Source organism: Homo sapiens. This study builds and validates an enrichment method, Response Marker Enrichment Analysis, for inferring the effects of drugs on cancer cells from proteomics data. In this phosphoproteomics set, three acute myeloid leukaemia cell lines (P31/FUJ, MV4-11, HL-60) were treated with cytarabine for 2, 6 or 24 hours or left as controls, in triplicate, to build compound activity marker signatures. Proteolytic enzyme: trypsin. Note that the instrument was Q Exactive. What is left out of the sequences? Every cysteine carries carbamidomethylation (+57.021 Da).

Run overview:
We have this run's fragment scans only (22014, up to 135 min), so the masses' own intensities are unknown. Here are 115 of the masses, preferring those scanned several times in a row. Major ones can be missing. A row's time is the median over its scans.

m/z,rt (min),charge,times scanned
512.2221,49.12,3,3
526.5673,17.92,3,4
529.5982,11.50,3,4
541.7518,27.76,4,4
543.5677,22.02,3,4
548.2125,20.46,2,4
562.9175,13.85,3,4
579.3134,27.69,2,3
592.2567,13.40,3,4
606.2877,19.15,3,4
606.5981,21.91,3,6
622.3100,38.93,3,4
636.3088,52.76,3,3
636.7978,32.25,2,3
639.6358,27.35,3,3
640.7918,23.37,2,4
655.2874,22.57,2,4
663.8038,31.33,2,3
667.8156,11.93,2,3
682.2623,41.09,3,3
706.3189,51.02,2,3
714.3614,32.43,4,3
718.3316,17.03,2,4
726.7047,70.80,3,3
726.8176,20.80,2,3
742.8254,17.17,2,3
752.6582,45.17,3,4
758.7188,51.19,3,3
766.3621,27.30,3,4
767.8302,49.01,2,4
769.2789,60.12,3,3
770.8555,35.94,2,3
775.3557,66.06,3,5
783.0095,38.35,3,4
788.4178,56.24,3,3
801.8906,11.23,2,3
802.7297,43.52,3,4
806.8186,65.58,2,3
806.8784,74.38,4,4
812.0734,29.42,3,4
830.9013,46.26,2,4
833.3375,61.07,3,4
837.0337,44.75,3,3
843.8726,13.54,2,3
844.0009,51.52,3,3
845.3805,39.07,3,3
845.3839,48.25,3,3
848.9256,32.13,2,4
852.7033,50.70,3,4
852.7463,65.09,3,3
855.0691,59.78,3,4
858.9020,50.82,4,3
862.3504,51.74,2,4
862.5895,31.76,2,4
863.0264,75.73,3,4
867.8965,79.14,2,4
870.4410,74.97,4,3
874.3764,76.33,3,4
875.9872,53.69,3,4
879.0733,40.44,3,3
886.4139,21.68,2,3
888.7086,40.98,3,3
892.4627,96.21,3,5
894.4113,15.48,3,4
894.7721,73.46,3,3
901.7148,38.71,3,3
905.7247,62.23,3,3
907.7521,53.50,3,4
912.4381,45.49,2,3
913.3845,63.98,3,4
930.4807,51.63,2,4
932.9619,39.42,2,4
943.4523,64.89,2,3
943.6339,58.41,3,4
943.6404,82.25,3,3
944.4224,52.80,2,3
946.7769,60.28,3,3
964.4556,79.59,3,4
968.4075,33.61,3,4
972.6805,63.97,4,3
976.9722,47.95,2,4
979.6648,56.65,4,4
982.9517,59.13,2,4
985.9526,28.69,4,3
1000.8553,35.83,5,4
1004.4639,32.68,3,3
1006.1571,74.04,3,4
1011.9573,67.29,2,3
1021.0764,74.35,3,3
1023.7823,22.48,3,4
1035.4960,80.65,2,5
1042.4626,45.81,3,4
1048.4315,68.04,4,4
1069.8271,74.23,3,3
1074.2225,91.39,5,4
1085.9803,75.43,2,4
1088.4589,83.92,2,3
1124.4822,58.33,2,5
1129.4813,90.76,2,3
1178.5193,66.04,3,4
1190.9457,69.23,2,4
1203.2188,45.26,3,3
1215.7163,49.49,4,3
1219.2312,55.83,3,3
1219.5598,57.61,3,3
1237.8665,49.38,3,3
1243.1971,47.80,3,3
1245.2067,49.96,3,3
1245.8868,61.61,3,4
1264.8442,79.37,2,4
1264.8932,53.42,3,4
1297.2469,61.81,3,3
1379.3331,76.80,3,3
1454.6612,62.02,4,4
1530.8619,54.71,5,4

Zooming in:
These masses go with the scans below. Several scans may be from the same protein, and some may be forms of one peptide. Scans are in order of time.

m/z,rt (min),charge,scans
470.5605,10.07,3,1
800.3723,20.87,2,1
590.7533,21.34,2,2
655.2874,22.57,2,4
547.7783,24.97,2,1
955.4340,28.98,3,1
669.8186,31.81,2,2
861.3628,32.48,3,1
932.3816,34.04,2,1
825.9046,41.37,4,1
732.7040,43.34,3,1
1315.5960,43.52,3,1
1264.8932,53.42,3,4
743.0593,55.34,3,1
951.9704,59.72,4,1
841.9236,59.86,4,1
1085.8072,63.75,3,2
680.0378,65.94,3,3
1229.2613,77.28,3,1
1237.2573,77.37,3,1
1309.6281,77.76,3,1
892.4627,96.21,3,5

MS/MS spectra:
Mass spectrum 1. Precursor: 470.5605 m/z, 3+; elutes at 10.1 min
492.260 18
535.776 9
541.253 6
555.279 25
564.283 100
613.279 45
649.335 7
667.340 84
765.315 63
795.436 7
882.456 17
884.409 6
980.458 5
Candidate: AIGSTSKPQES[Phospho]PK (confident, 99%)
Source protein: DNA repair protein XRCC1 (XRCC1, P18887)
Peak assignments:
| m/z | ion |
|---|---|
| 492.260 | y9-98^2 |
| 535.776 | y10-98^2 |
| 541.253 | y9^2 |
| 564.283 | y11-98^2 |
| 613.279 | y11^2 |
| 667.340 | y6-98 |
| 765.315 | y6 |
| 795.436 | y7-98 |
| 882.456 | y8-98 |
| 980.458 | y8 |

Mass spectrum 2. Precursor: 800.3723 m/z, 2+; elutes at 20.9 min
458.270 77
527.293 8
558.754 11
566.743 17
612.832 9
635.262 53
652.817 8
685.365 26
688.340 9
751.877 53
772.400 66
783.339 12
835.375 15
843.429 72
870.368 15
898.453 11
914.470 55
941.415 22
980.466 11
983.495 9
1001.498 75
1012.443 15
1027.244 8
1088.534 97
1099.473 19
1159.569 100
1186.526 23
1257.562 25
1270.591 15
Candidate: TLQASSAASSAS[Phospho]PVSR (fairly confident, 95%)
Source protein: DNA repair protein XRCC1 (XRCC1, P18887)
Peak assignments:
| m/z | ion |
|---|---|
| 458.270 | y4 |
| 527.293 | y5-98 |
| 685.365 | y7-98 |
| 772.400 | y8-98 |
| 783.339 | y7 |
| 843.429 | y9-98 |
| 870.368 | y8 |
| 914.470 | y10-98 |
| 941.415 | y9 |
| 1001.498 | y11-98 |
| 1012.443 | y10 |
| 1088.534 | y12-98 |
| 1099.473 | y11 |
| 1159.569 | y13-98 |
| 1186.526 | y12 |
| 1257.562 | y13 |

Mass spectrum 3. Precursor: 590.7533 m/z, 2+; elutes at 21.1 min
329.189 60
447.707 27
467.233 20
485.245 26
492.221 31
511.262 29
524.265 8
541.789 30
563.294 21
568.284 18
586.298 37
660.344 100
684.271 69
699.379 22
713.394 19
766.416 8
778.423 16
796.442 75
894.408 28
Candidate: GNDPLTSS[Phospho]PGR (fairly confident, 85%); GNDPLTS[Phospho]SPGR (doubtful, 10%)
Source protein: DNA replication licensing factor MCM2 (MCM2, P49736)
Peak assignments for the first candidate:
| m/z | ion |
|---|---|
| 329.189 | y3 |
| 447.707 | y8^2 |
| 485.245 | y5-98 |
| 586.298 | y6-98 |
| 684.271 | y6 |
| 699.379 | y7-98 |
| 796.442 | y8-98 |
| 894.408 | y8 |

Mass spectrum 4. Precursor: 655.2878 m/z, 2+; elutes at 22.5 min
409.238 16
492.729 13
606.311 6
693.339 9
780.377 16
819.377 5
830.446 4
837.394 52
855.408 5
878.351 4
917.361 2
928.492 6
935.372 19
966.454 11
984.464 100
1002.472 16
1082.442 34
Candidate: NIFGSSQS[Phospho]PHR (fairly confident, 90%); NIFGSS[Phospho]QSPHR (doubtful, 5%)
Source protein: Ras-related protein Rab-44 (RAB44, Q7Z6P3)
Peak assignments for the first candidate:
| m/z | ion |
|---|---|
| 409.238 | y3 |
| 492.729 | y9-98^2 |
| 606.311 | precursor-98^2 |
| 693.339 | y6-98 |
| 780.377 | y7-98 |
| 837.394 | y8-98 |
| 878.351 | y7 |
| 917.361 | y8-18 |
| 935.372 | y8 |
| 984.464 | y9-98 |
| 1082.442 | y9 |

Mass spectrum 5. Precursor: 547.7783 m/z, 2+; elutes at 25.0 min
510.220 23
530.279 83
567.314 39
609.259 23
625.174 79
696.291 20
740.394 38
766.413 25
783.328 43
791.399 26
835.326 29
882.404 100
Candidate: LVVSSPTS[Phospho]PK (leaning, 75%); LVVSSPT[Phospho]SPK (doubtful, 10%); LVVSS[Phospho]PTSPK (doubtful, 5%)
Source protein: Pleckstrin homology domain-containing family M member 1 (PLEKHM1, Q9Y4G2)
Peak assignments for the first candidate:
| m/z | ion |
|---|---|
| 609.259 | y5 |
| 696.291 | y6 |
| 783.328 | y7 |
| 882.404 | y8 |

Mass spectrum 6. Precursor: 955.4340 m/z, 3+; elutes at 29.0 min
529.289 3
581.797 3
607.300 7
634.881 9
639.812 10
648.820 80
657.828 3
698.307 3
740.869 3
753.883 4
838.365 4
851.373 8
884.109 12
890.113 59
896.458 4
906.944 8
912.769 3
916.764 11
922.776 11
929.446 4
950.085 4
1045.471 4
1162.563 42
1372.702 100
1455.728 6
Candidate: LREQGTESRSS[Phospho]T[Phospho]PLPTISSSAENTR (doubtful, 15%); LREQGTESRS[Phospho]ST[Phospho]PLPTISSSAENTR (doubtful, 15%); LREQGTES[Phospho]RSST[Phospho]PLPTISSSAENTR (doubtful, 15%); LREQGT[Phospho]ESRSST[Phospho]PLPTISSSAENTR (doubtful, 10%)
Source protein: Lamina-associated polypeptide 2, isoform alpha (TMPO, P42166), if the peptide is right
Peak assignments for the first candidate:
| m/z | ion |
|---|---|
| 581.797 | y11^2 |
| 607.300 | b11-98^2 |
| 851.373 | y8 |
| 922.776 | precursor-98^3 |
| 1162.563 | y11 |
| 1372.702 | y13 |
| 1455.728 | y14-98 |

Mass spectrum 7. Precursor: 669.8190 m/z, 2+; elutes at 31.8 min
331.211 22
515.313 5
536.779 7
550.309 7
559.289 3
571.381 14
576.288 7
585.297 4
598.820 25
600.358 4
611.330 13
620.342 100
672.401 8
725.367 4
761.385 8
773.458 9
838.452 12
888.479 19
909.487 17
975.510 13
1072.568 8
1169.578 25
Candidate: VS[Phospho]PSDTTPLVSR (fairly confident, 90%)
Source protein: Chromodomain-helicase-DNA-binding protein 8 (CHD8, Q9HCK8)
Peak assignments:
| m/z | ion |
|---|---|
| 536.779 | y10^2 |
| 672.401 | y6 |
| 773.458 | y7 |
| 888.479 | y8 |
| 975.510 | y9 |
| 1072.568 | y10 |

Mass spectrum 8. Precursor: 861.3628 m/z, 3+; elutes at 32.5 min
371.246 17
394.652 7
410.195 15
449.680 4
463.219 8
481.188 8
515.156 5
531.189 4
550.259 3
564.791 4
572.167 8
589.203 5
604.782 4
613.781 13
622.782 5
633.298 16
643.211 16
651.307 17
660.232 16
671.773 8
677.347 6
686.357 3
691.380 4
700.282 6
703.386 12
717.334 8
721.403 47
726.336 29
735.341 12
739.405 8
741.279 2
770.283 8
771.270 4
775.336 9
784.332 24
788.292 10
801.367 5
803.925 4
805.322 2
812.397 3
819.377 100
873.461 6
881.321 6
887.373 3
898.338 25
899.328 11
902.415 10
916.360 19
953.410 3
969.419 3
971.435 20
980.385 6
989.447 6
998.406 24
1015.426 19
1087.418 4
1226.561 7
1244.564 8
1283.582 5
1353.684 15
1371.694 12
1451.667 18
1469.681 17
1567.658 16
Candidate: QENCGAQQVPAGPGTST[Phospho]PPSS[Phospho]PVR (leaning, 65%); QENCGAQQVPAGPGTST[Phospho]PPS[Phospho]SPVR (doubtful, 10%); QENCGAQQVPAGPGTS[Phospho]TPPSS[Phospho]PVR (doubtful, 10%)
Source protein: tRNA-dihydrouridine(47) synthase [NAD(P)(+)]-like (DUS3L, Q96G46)
Peak assignments for the first candidate:
| m/z | ion |
|---|---|
| 371.246 | y3 |
| 410.195 | y7^2 |
| 515.156 | b4-17 |
| 572.167 | b5-17 |
| 589.203 | b5 |
| 622.782 | y12-98^2 |
| 643.211 | b6-17 |
| 651.307 | y13-98^2 |
| 660.232 | b6 |
| 671.773 | y12^2 |
| 700.282 | y13^2 |
| 721.403 | y7-98 |
| 735.341 | y15-98^2 |
| 770.283 | b7-18 |
| 771.270 | b7-17 |
| 775.336 | y15-18^2 |
| 784.332 | y15^2 |
| 788.292 | b7 |
| 801.367 | y7-18 |
| 819.377 | y7 |
| 898.338 | b8-18 |
| 899.328 | b8-17 |
| 902.415 | y8-98 |
| 916.360 | b8 |
| 953.410 | y18-17^2 |
| 989.447 | y9-98 |
| 998.406 | b9-17 |
| 1015.426 | b9 |
| 1087.418 | y9 |
| 1244.564 | y12-98 |
| 1469.681 | y15-98 |
| 1567.658 | y15 |

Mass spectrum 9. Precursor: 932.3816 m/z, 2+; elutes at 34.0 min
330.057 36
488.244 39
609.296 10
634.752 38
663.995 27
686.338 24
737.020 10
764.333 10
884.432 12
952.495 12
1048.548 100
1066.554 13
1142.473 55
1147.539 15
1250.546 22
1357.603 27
Candidate: FGSTGST[Phospho]PPVS[Phospho]PTPSER (doubtful, 30%); FGSTGS[Phospho]TPPVS[Phospho]PTPSER (doubtful, 10%); FGS[Phospho]TGSTPPVS[Phospho]PTPSER (doubtful, 5%)
Source protein: Myocardin-related transcription factor A (MRTFA, Q969V6), if the peptide is right
Peak assignments for the first candidate:
| m/z | ion |
|---|---|
| 488.244 | y4 |
| 686.338 | y6 |
| 1048.548 | y10-98 |

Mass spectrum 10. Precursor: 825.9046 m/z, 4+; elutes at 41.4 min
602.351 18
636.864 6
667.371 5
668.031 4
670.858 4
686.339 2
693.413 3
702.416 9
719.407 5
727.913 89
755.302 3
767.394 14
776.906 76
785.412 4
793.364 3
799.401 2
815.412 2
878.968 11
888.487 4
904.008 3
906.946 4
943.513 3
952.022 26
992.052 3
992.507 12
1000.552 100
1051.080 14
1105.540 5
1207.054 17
Candidate: SKSS[Phospho]PTSPTSCTPPPRPPVLEEWTSAAKPK (doubtful, 25%); SKSSPTS[Phospho]PTSCTPPPRPPVLEEWTSAAKPK (doubtful, 15%); S[Phospho]KSSPTSPTSCTPPPRPPVLEEWTSAAKPK (doubtful, 5%); SKS[Phospho]SPTSPTSCTPPPRPPVLEEWTSAAKPK (doubtful, 5%)
Source protein: RAS guanyl-releasing protein 2 (RASGRP2, Q7LDG7), if the peptide is right
Peak assignments for the first candidate:
| m/z | ion |
|---|---|
| 667.371 | y18^3 |
| 670.858 | y12-18^2 |
| 702.416 | y7 |
| 755.302 | b7 |
| 888.487 | y8 |
| 943.513 | y17-17^2 |
| 952.022 | y17^2 |
| 992.052 | y18-17^2 |
| 1000.552 | y18^2 |
| 1051.080 | y19^2 |
| 1207.054 | b22^2 |

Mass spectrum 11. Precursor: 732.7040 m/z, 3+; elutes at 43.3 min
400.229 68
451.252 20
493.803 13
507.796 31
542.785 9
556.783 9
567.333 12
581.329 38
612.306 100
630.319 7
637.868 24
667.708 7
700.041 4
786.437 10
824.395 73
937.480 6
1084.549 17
Candidate: KS[Phospho]PRPAGPQLFLPDPDPQR (fairly confident, 90%)
Source protein: Protein PAXX (PAXX, Q9BUH6)
Peak assignments:
| m/z | ion |
|---|---|
| 400.229 | y3 |
| 451.252 | b9-98^2 |
| 507.796 | b10-98^2 |
| 542.785 | y9^2 |
| 556.783 | b10^2 |
| 581.329 | b11-98^2 |
| 612.306 | y5 |
| 630.319 | b11^2 |
| 637.868 | b12-98^2 |
| 700.041 | precursor-98^3 |
| 824.395 | y7 |
| 937.480 | y8 |
| 1084.549 | y9 |

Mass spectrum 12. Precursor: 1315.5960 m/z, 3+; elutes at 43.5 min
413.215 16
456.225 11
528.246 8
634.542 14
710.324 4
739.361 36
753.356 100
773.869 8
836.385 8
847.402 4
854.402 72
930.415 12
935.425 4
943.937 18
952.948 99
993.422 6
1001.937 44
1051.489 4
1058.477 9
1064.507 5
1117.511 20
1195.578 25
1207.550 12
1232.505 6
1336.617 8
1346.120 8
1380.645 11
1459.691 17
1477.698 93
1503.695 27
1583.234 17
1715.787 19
Candidate: QVPVMQGTGMQGASIQGGSQPGGFS[Phospho]PGQNQVTPQDHEK (fairly confident, 90%)
Source protein: Cleavage stimulation factor subunit 2 (CSTF2, P33240)
Peak assignments:
| m/z | ion |
|---|---|
| 413.215 | y3 |
| 528.246 | y4 |
| 739.361 | y13^2 |
| 753.356 | y6 |
| 773.869 | y14-98^2 |
| 836.385 | y7-18 |
| 847.402 | y15-98^2 |
| 854.402 | y7 |
| 952.948 | y18-98^2 |
| 993.422 | y18-17^2 |
| 1001.937 | y18^2 |
| 1064.507 | y9-17 |
| 1117.511 | y22-98^2 |
| 1195.578 | y10 |
| 1380.645 | y12 |
| 1459.691 | y13-18 |
| 1477.698 | y13 |
| 1503.695 | y30-98^2 |

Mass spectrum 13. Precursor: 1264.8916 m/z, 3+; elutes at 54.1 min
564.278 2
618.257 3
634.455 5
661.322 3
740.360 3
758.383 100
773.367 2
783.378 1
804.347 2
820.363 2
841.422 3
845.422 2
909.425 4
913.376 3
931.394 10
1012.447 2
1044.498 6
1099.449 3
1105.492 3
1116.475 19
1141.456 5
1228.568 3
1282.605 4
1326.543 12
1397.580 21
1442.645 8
Candidate: GQPGNAYDGAGQPSAAYLSM[Oxidation]SQGAVANANST[Phospho]PPPYER isolated at M+2 (tentative, 40%); GQPGNAYDGAGQPSAAYLSM[Oxidation]SQGAVANANS[Phospho]TPPPYER isolated at M+2 (doubtful, 5%); GQPGNAYDGAGQPSAAYLS[Phospho]M[Oxidation]SQGAVANANSTPPPYER isolated at M+2 (doubtful, 5%); GQPGNAYDGAGQPSAAYLSM[Oxidation]S[Phospho]QGAVANANSTPPPYER isolated at M+2 (doubtful, 5%)
Source protein: RNA-binding protein 14 (RBM14, Q96PK6), if the peptide is right
Peak assignments for the first candidate:
| m/z | ion |
|---|---|
| 564.278 | y4 |
| 618.257 | PGNAYD internal |
| 661.322 | y5 |
| 758.383 | y6 |
| 841.422 | y7-98 |
| 913.376 | b10-18 |
| 931.394 | b10 |
| 1044.498 | y20-98^2 |
| 1099.449 | b12-17 |
| 1116.475 | b12 |
| 1442.645 | b16 |

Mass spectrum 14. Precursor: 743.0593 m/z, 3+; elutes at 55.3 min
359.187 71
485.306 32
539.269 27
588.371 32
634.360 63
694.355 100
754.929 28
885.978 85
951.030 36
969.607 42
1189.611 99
Candidate: TKEVYELLDS[Phospho]PGKVLLQSK (tentative, 55%)
Source protein: Bifunctional phosphoribosylaminoimidazole carboxylase/phosphoribosylaminoimidazole succinocarboxamide synthetase (PAICS, P22234), if the peptide is right
Peak assignments:
| m/z | ion |
|---|---|
| 359.187 | b3 |
| 485.306 | y9^2 |
| 588.371 | y5 |
| 754.929 | y14-98^2 |
| 969.607 | y9 |

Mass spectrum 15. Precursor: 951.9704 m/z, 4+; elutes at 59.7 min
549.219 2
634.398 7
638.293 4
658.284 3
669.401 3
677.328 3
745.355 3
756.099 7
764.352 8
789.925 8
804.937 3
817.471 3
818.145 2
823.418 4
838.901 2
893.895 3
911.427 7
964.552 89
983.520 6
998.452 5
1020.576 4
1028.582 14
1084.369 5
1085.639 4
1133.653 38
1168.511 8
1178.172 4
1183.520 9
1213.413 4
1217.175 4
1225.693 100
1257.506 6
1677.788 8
Candidate: LLEDS[Phospho]DSEDEAAPSPLQPALRPNPTAILDEAPKPK (doubtful, 30%); LLEDSDS[Phospho]EDEAAPSPLQPALRPNPTAILDEAPKPK (doubtful, 30%)
Source protein: Splicing factor YJU2 (YJU2, Q9BW85), if the peptide is right
Peak assignments for the first candidate:
| m/z | ion |
|---|---|
| 669.401 | y6 |
| 756.099 | y21^3 |
| 817.471 | y23^3 |
| 964.552 | y18^2 |
| 1028.582 | y19^2 |
| 1084.369 | b9 |
| 1133.653 | y21^2 |
| 1213.413 | b10 |
| 1217.175 | y23-17^2 |
| 1225.693 | y23^2 |
| 1257.506 | b12-98 |

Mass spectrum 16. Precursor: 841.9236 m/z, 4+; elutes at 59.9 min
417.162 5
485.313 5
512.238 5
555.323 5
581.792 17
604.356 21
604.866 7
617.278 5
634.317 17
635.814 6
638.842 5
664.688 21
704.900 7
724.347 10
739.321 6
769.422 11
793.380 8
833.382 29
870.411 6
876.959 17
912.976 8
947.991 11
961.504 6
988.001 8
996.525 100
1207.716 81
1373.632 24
Candidate: WQRPSS[Phospho]PPPFLPAASEEAEPAEGLRVPGLAK (tentative, 50%); WQRPS[Phospho]SPPPFLPAASEEAEPAEGLRVPGLAK (doubtful, 10%)
Source protein: Taperin (TPRN, Q4KMQ1), if the peptide is right
Peak assignments for the first candidate:
| m/z | ion |
|---|---|
| 417.162 | ASEE internal |
| 485.313 | y5 |
| 581.792 | b10-98^2 |
| 604.356 | y12^2 |
| 664.688 | y20^3 |
| 724.347 | b6-98 |
| 876.959 | y17^2 |
| 947.991 | y19^2 |
| 988.001 | y20-17^2 |
| 996.525 | y20^2 |
| 1207.716 | y12 |
| 1373.632 | b11 |

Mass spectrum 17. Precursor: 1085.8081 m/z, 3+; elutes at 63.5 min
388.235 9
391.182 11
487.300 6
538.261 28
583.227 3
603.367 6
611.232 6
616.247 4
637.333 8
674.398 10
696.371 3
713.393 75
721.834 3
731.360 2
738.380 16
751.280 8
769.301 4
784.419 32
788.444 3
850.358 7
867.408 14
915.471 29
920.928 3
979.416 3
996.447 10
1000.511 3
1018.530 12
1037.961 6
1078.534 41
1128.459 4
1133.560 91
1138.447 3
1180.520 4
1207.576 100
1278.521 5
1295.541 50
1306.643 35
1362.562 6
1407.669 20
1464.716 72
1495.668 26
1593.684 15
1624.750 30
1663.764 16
Candidate: RYGLLANTEDPTEMASLDS[Phospho]DEETVFESR (fairly confident, 90%)
Source protein: Protein FAM174C (FAM174C, Q9BVV8)
Peak assignments:
| m/z | ion |
|---|---|
| 538.261 | y4 |
| 603.367 | b5 |
| 637.333 | y5 |
| 674.398 | b6 |
| 738.380 | y6 |
| 788.444 | b7 |
| 867.408 | y7 |
| 979.416 | y26^3 |
| 996.447 | y8 |
| 1000.511 | b9-18 |
| 1018.530 | b9 |
| 1133.560 | b10 |
| 1180.520 | y10-98 |
| 1295.541 | y11-98 |
| 1495.668 | y13-98 |

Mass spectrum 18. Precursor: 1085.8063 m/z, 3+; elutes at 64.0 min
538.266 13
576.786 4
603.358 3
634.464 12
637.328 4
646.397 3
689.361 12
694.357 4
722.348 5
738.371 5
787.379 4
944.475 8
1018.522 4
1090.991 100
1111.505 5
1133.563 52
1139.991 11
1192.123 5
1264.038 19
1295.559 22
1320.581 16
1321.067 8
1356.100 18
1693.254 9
Candidate: RYGLLANTEDPTEMASLDS[Phospho]DEETVFESR (tentative, 40%); RYGLLANTEDPTEMAS[Phospho]LDSDEETVFESR (doubtful, 25%); RYGLLANTEDPT[Phospho]EMASLDSDEETVFESR (doubtful, 20%)
Source protein: Protein FAM174C (FAM174C, Q9BVV8)
Peak assignments for the first candidate:
| m/z | ion |
|---|---|
| 538.266 | y4 |
| 603.358 | b5 |
| 637.328 | y5 |
| 722.348 | b13-17^2 |
| 738.371 | y6 |
| 787.379 | b14-18^2 |
| 1018.522 | b9 |
| 1111.505 | y9 |
| 1133.563 | b10 |
| 1295.559 | y11-98 |

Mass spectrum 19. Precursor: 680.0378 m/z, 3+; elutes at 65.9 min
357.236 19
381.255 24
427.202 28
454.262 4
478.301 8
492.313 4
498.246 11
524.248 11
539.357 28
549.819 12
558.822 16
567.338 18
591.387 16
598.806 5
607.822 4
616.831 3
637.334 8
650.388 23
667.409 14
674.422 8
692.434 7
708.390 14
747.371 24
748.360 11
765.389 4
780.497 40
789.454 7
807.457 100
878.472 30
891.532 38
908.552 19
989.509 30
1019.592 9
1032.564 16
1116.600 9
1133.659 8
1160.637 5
Candidate: VPLAPITDPQQLQLS[Phospho]PLK (confident, 98%)
Source protein: Ribonucleoside-diphosphate reductase subunit M2 (RRM2, P31350)
Peak assignments:
| m/z | ion |
|---|---|
| 381.255 | b4 |
| 478.301 | b5 |
| 524.248 | y4 |
| 539.357 | y5-98 |
| 567.338 | y10-98^2 |
| 591.387 | b6 |
| 607.822 | y10-17^2 |
| 637.334 | y5 |
| 667.409 | y6-98 |
| 674.422 | b7-18 |
| 692.434 | b7 |
| 747.371 | y6-18 |
| 748.360 | y6-17 |
| 765.389 | y6 |
| 780.497 | y7-98 |
| 789.454 | b8-18 |
| 807.457 | b8 |
| 878.472 | y7 |
| 908.552 | y8-98 |
| 989.509 | y8-17 |
| 1032.564 | b10 |
| 1116.600 | y9-18 |
| 1133.659 | y10-98 |
| 1160.637 | b11 |

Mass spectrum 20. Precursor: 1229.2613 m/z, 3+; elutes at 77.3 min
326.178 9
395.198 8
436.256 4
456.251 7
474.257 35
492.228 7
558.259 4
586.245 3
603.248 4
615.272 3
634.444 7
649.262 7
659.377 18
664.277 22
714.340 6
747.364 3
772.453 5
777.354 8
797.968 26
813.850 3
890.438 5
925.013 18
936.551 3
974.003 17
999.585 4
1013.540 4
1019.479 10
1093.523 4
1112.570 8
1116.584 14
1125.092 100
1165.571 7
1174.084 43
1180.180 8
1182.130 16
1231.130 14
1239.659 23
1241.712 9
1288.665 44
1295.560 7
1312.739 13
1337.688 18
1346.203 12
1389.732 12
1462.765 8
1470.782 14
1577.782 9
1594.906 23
Candidate: VGS[Phospho]PLDYSLVDLPSTN[Deamidated]GQS[Phospho]PGKAIENLIGKPTEK (fairly confident, 90%)
Source protein: Remodeling and spacing factor 1 (RSF1, Q96T23)
Peak assignments:
| m/z | ion |
|---|---|
| 436.256 | b5-98 |
| 456.251 | y4-18 |
| 474.257 | y4 |
| 586.245 | PSTN[Deamidated]GQ internal |
| 649.262 | b6 |
| 659.377 | y6 |
| 714.340 | b7-98 |
| 772.453 | y7 |
| 797.968 | y15^2 |
| 925.013 | y18-98^2 |
| 974.003 | y18^2 |
| 999.585 | y9 |
| 1013.540 | b10-98 |
| 1125.092 | y22-98^2 |
| 1165.571 | y22-17^2 |
| 1174.084 | y22^2 |
| 1241.712 | y11 |
| 1288.665 | y25-98^2 |
| 1312.739 | y12 |
| 1337.688 | y25^2 |
| 1594.906 | y15 |

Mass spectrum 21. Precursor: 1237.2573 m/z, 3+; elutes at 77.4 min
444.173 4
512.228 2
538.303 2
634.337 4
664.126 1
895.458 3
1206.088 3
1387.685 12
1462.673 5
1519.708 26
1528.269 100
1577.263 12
Candidate: AQDEIPALSVSRPQTGLS[Phospho]FLGPEPEDLEDLYSR (tentative, 40%); AQDEIPALSVSRPQT[Phospho]GLSFLGPEPEDLEDLYSR (doubtful, 20%); AQDEIPALS[Phospho]VSRPQTGLSFLGPEPEDLEDLYSR (doubtful, 10%); AQDEIPALSVS[Phospho]RPQTGLSFLGPEPEDLEDLYSR (doubtful, 10%)
Source protein: 26S proteasome regulatory subunit 6B (PSMC4, P43686)
Peak assignments for the first candidate:
| m/z | ion |
|---|---|
| 444.173 | b4 |
| 538.303 | y4 |
| 634.337 | b12^2 |
| 895.458 | y7 |
| 1387.685 | y25-98^2 |
| 1462.673 | y12 |
| 1519.708 | y13 |
| 1528.269 | y28-98^2 |
| 1577.263 | y28^2 |

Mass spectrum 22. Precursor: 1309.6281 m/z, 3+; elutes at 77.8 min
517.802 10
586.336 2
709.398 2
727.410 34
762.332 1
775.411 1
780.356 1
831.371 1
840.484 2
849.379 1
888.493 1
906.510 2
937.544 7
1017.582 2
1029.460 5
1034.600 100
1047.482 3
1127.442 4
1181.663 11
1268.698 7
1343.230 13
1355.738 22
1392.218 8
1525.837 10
Candidate: FTSSQTQS[Phospho]PTPPKPPS[Phospho]PSFELGLSSFPPLPGAAGNLK (doubtful, 30%); FTSSQTQSPT[Phospho]PPKPPS[Phospho]PSFELGLSSFPPLPGAAGNLK (doubtful, 15%); FTSSQTQS[Phospho]PT[Phospho]PPKPPSPSFELGLSSFPPLPGAAGNLK (doubtful, 10%); FTSSQTQS[Phospho]PTPPKPPSPS[Phospho]FELGLSSFPPLPGAAGNLK (doubtful, 10%)
Source protein: La-related protein 4B (LARP4B, Q92615), if the peptide is right
Peak assignments for the first candidate:
| m/z | ion |
|---|---|
| 517.802 | y11^2 |
| 727.410 | y8 |
| 762.332 | b7-18 |
| 780.356 | b7 |
| 831.371 | b15^2 |
| 840.484 | y9 |
| 849.379 | b8-98 |
| 937.544 | y10 |
| 1017.582 | y11-17 |
| 1034.600 | y11 |
| 1047.482 | b10-98 |
| 1127.442 | b10-18 |
| 1181.663 | y12 |
| 1268.698 | y13 |
| 1355.738 | y14 |
| 1525.837 | y16 |

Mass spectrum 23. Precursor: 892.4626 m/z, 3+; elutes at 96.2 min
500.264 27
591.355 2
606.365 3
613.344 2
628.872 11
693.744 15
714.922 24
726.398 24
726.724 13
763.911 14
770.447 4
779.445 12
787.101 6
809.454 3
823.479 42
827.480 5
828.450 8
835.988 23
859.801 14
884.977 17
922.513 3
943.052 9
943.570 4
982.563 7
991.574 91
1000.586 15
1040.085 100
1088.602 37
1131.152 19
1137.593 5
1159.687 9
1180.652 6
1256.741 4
Candidate: AFLS[Phospho]PPTLLEGPLRLS[Phospho]PLLPGGGGR (fairly confident, 90%)
Source protein: Melanoma inhibitory activity protein 2 (MIA2, Q96PC5)
Peak assignments:
| m/z | ion |
|---|---|
| 500.264 | y6 |
| 613.344 | y7 |
| 714.922 | y15-98^2 |
| 726.398 | y14-18^2 |
| 763.911 | y15^2 |
| 779.445 | y16-98^2 |
| 809.454 | b8-98 |
| 823.479 | y9 |
| 828.450 | y16^2 |
| 835.988 | y17-98^2 |
| 859.801 | precursor-98^3 |
| 884.977 | y17^2 |
| 943.052 | y19-98^2 |
| 991.574 | y20-98^2 |

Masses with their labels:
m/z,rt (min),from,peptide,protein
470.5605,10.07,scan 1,AIGSTSKPQES[Phospho]PK,XRCC1
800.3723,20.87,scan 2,TLQASSAASSAS[Phospho]PVSR,XRCC1
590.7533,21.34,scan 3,GNDPLTSS[Phospho]PGR (site uncertain),MCM2
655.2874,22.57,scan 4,NIFGSSQS[Phospho]PHR (site uncertain),RAB44
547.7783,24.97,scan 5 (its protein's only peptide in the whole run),LVVSSPTS[Phospho]PK (site uncertain),PLEKHM1 (rests on one peptide)
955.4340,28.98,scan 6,LREQGTESRSS[Phospho]T[Phospho]PLPTISSSAENTR (only a guess),"TMPO, if the peptide is right"
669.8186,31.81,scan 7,VS[Phospho]PSDTTPLVSR,CHD8
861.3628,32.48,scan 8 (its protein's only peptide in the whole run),QENCGAQQVPAGPGTST[Phospho]PPSS[Phospho]PVR (site uncertain),DUS3L (rests on one peptide)
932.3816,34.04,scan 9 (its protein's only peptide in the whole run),FGSTGST[Phospho]PPVS[Phospho]PTPSER (only a guess),"MRTFA, if the peptide is right (rests on one peptide)"
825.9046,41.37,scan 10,SKSS[Phospho]PTSPTSCTPPPRPPVLEEWTSAAKPK (only a guess),"RASGRP2, if the peptide is right"
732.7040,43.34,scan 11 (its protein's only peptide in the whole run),KS[Phospho]PRPAGPQLFLPDPDPQR,PAXX (rests on one peptide)
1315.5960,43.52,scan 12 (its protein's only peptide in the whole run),QVPVMQGTGMQGASIQGGSQPGGFS[Phospho]PGQNQVTPQDHEK,CSTF2 (rests on one peptide)
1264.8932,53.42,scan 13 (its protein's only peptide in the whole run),GQPGNAYDGAGQPSAAYLSM[Oxidation]SQGAVANANST[Phospho]PPPYER isolated at M+2 (only a guess),"RBM14, if the peptide is right (rests on one peptide)"
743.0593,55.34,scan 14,TKEVYELLDS[Phospho]PGKVLLQSK (uncertain),"PAICS, if the peptide is right"
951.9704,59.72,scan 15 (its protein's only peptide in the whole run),LLEDS[Phospho]DSEDEAAPSPLQPALRPNPTAILDEAPKPK (only a guess),"YJU2, if the peptide is right (rests on one peptide)"
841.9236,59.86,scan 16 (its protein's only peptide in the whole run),WQRPSS[Phospho]PPPFLPAASEEAEPAEGLRVPGLAK (only a guess),"TPRN, if the peptide is right (rests on one peptide)"
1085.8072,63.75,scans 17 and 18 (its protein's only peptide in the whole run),RYGLLANTEDPTEMASLDS[Phospho]DEETVFESR,FAM174C (rests on one peptide)
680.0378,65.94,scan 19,VPLAPITDPQQLQLS[Phospho]PLK,RRM2
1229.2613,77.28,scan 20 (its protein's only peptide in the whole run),VGS[Phospho]PLDYSLVDLPSTN[Deamidated]GQS[Phospho]PGKAIENLIGKPTEK,RSF1 (rests on one peptide)
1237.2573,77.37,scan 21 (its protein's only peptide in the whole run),AQDEIPALSVSRPQTGLS[Phospho]FLGPEPEDLEDLYSR (site uncertain),PSMC4 (rests on one peptide)
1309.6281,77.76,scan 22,FTSSQTQS[Phospho]PTPPKPPS[Phospho]PSFELGLSSFPPLPGAAGNLK (only a guess),"LARP4B, if the peptide is right"
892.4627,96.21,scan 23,AFLS[Phospho]PPTLLEGPLRLS[Phospho]PLLPGGGGR,MIA2

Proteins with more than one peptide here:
- Scans 1 and 2: 2 peptides of DNA repair protein XRCC1 (XRCC1, P18887). These scans cover residues 215-243 of its 633 residues.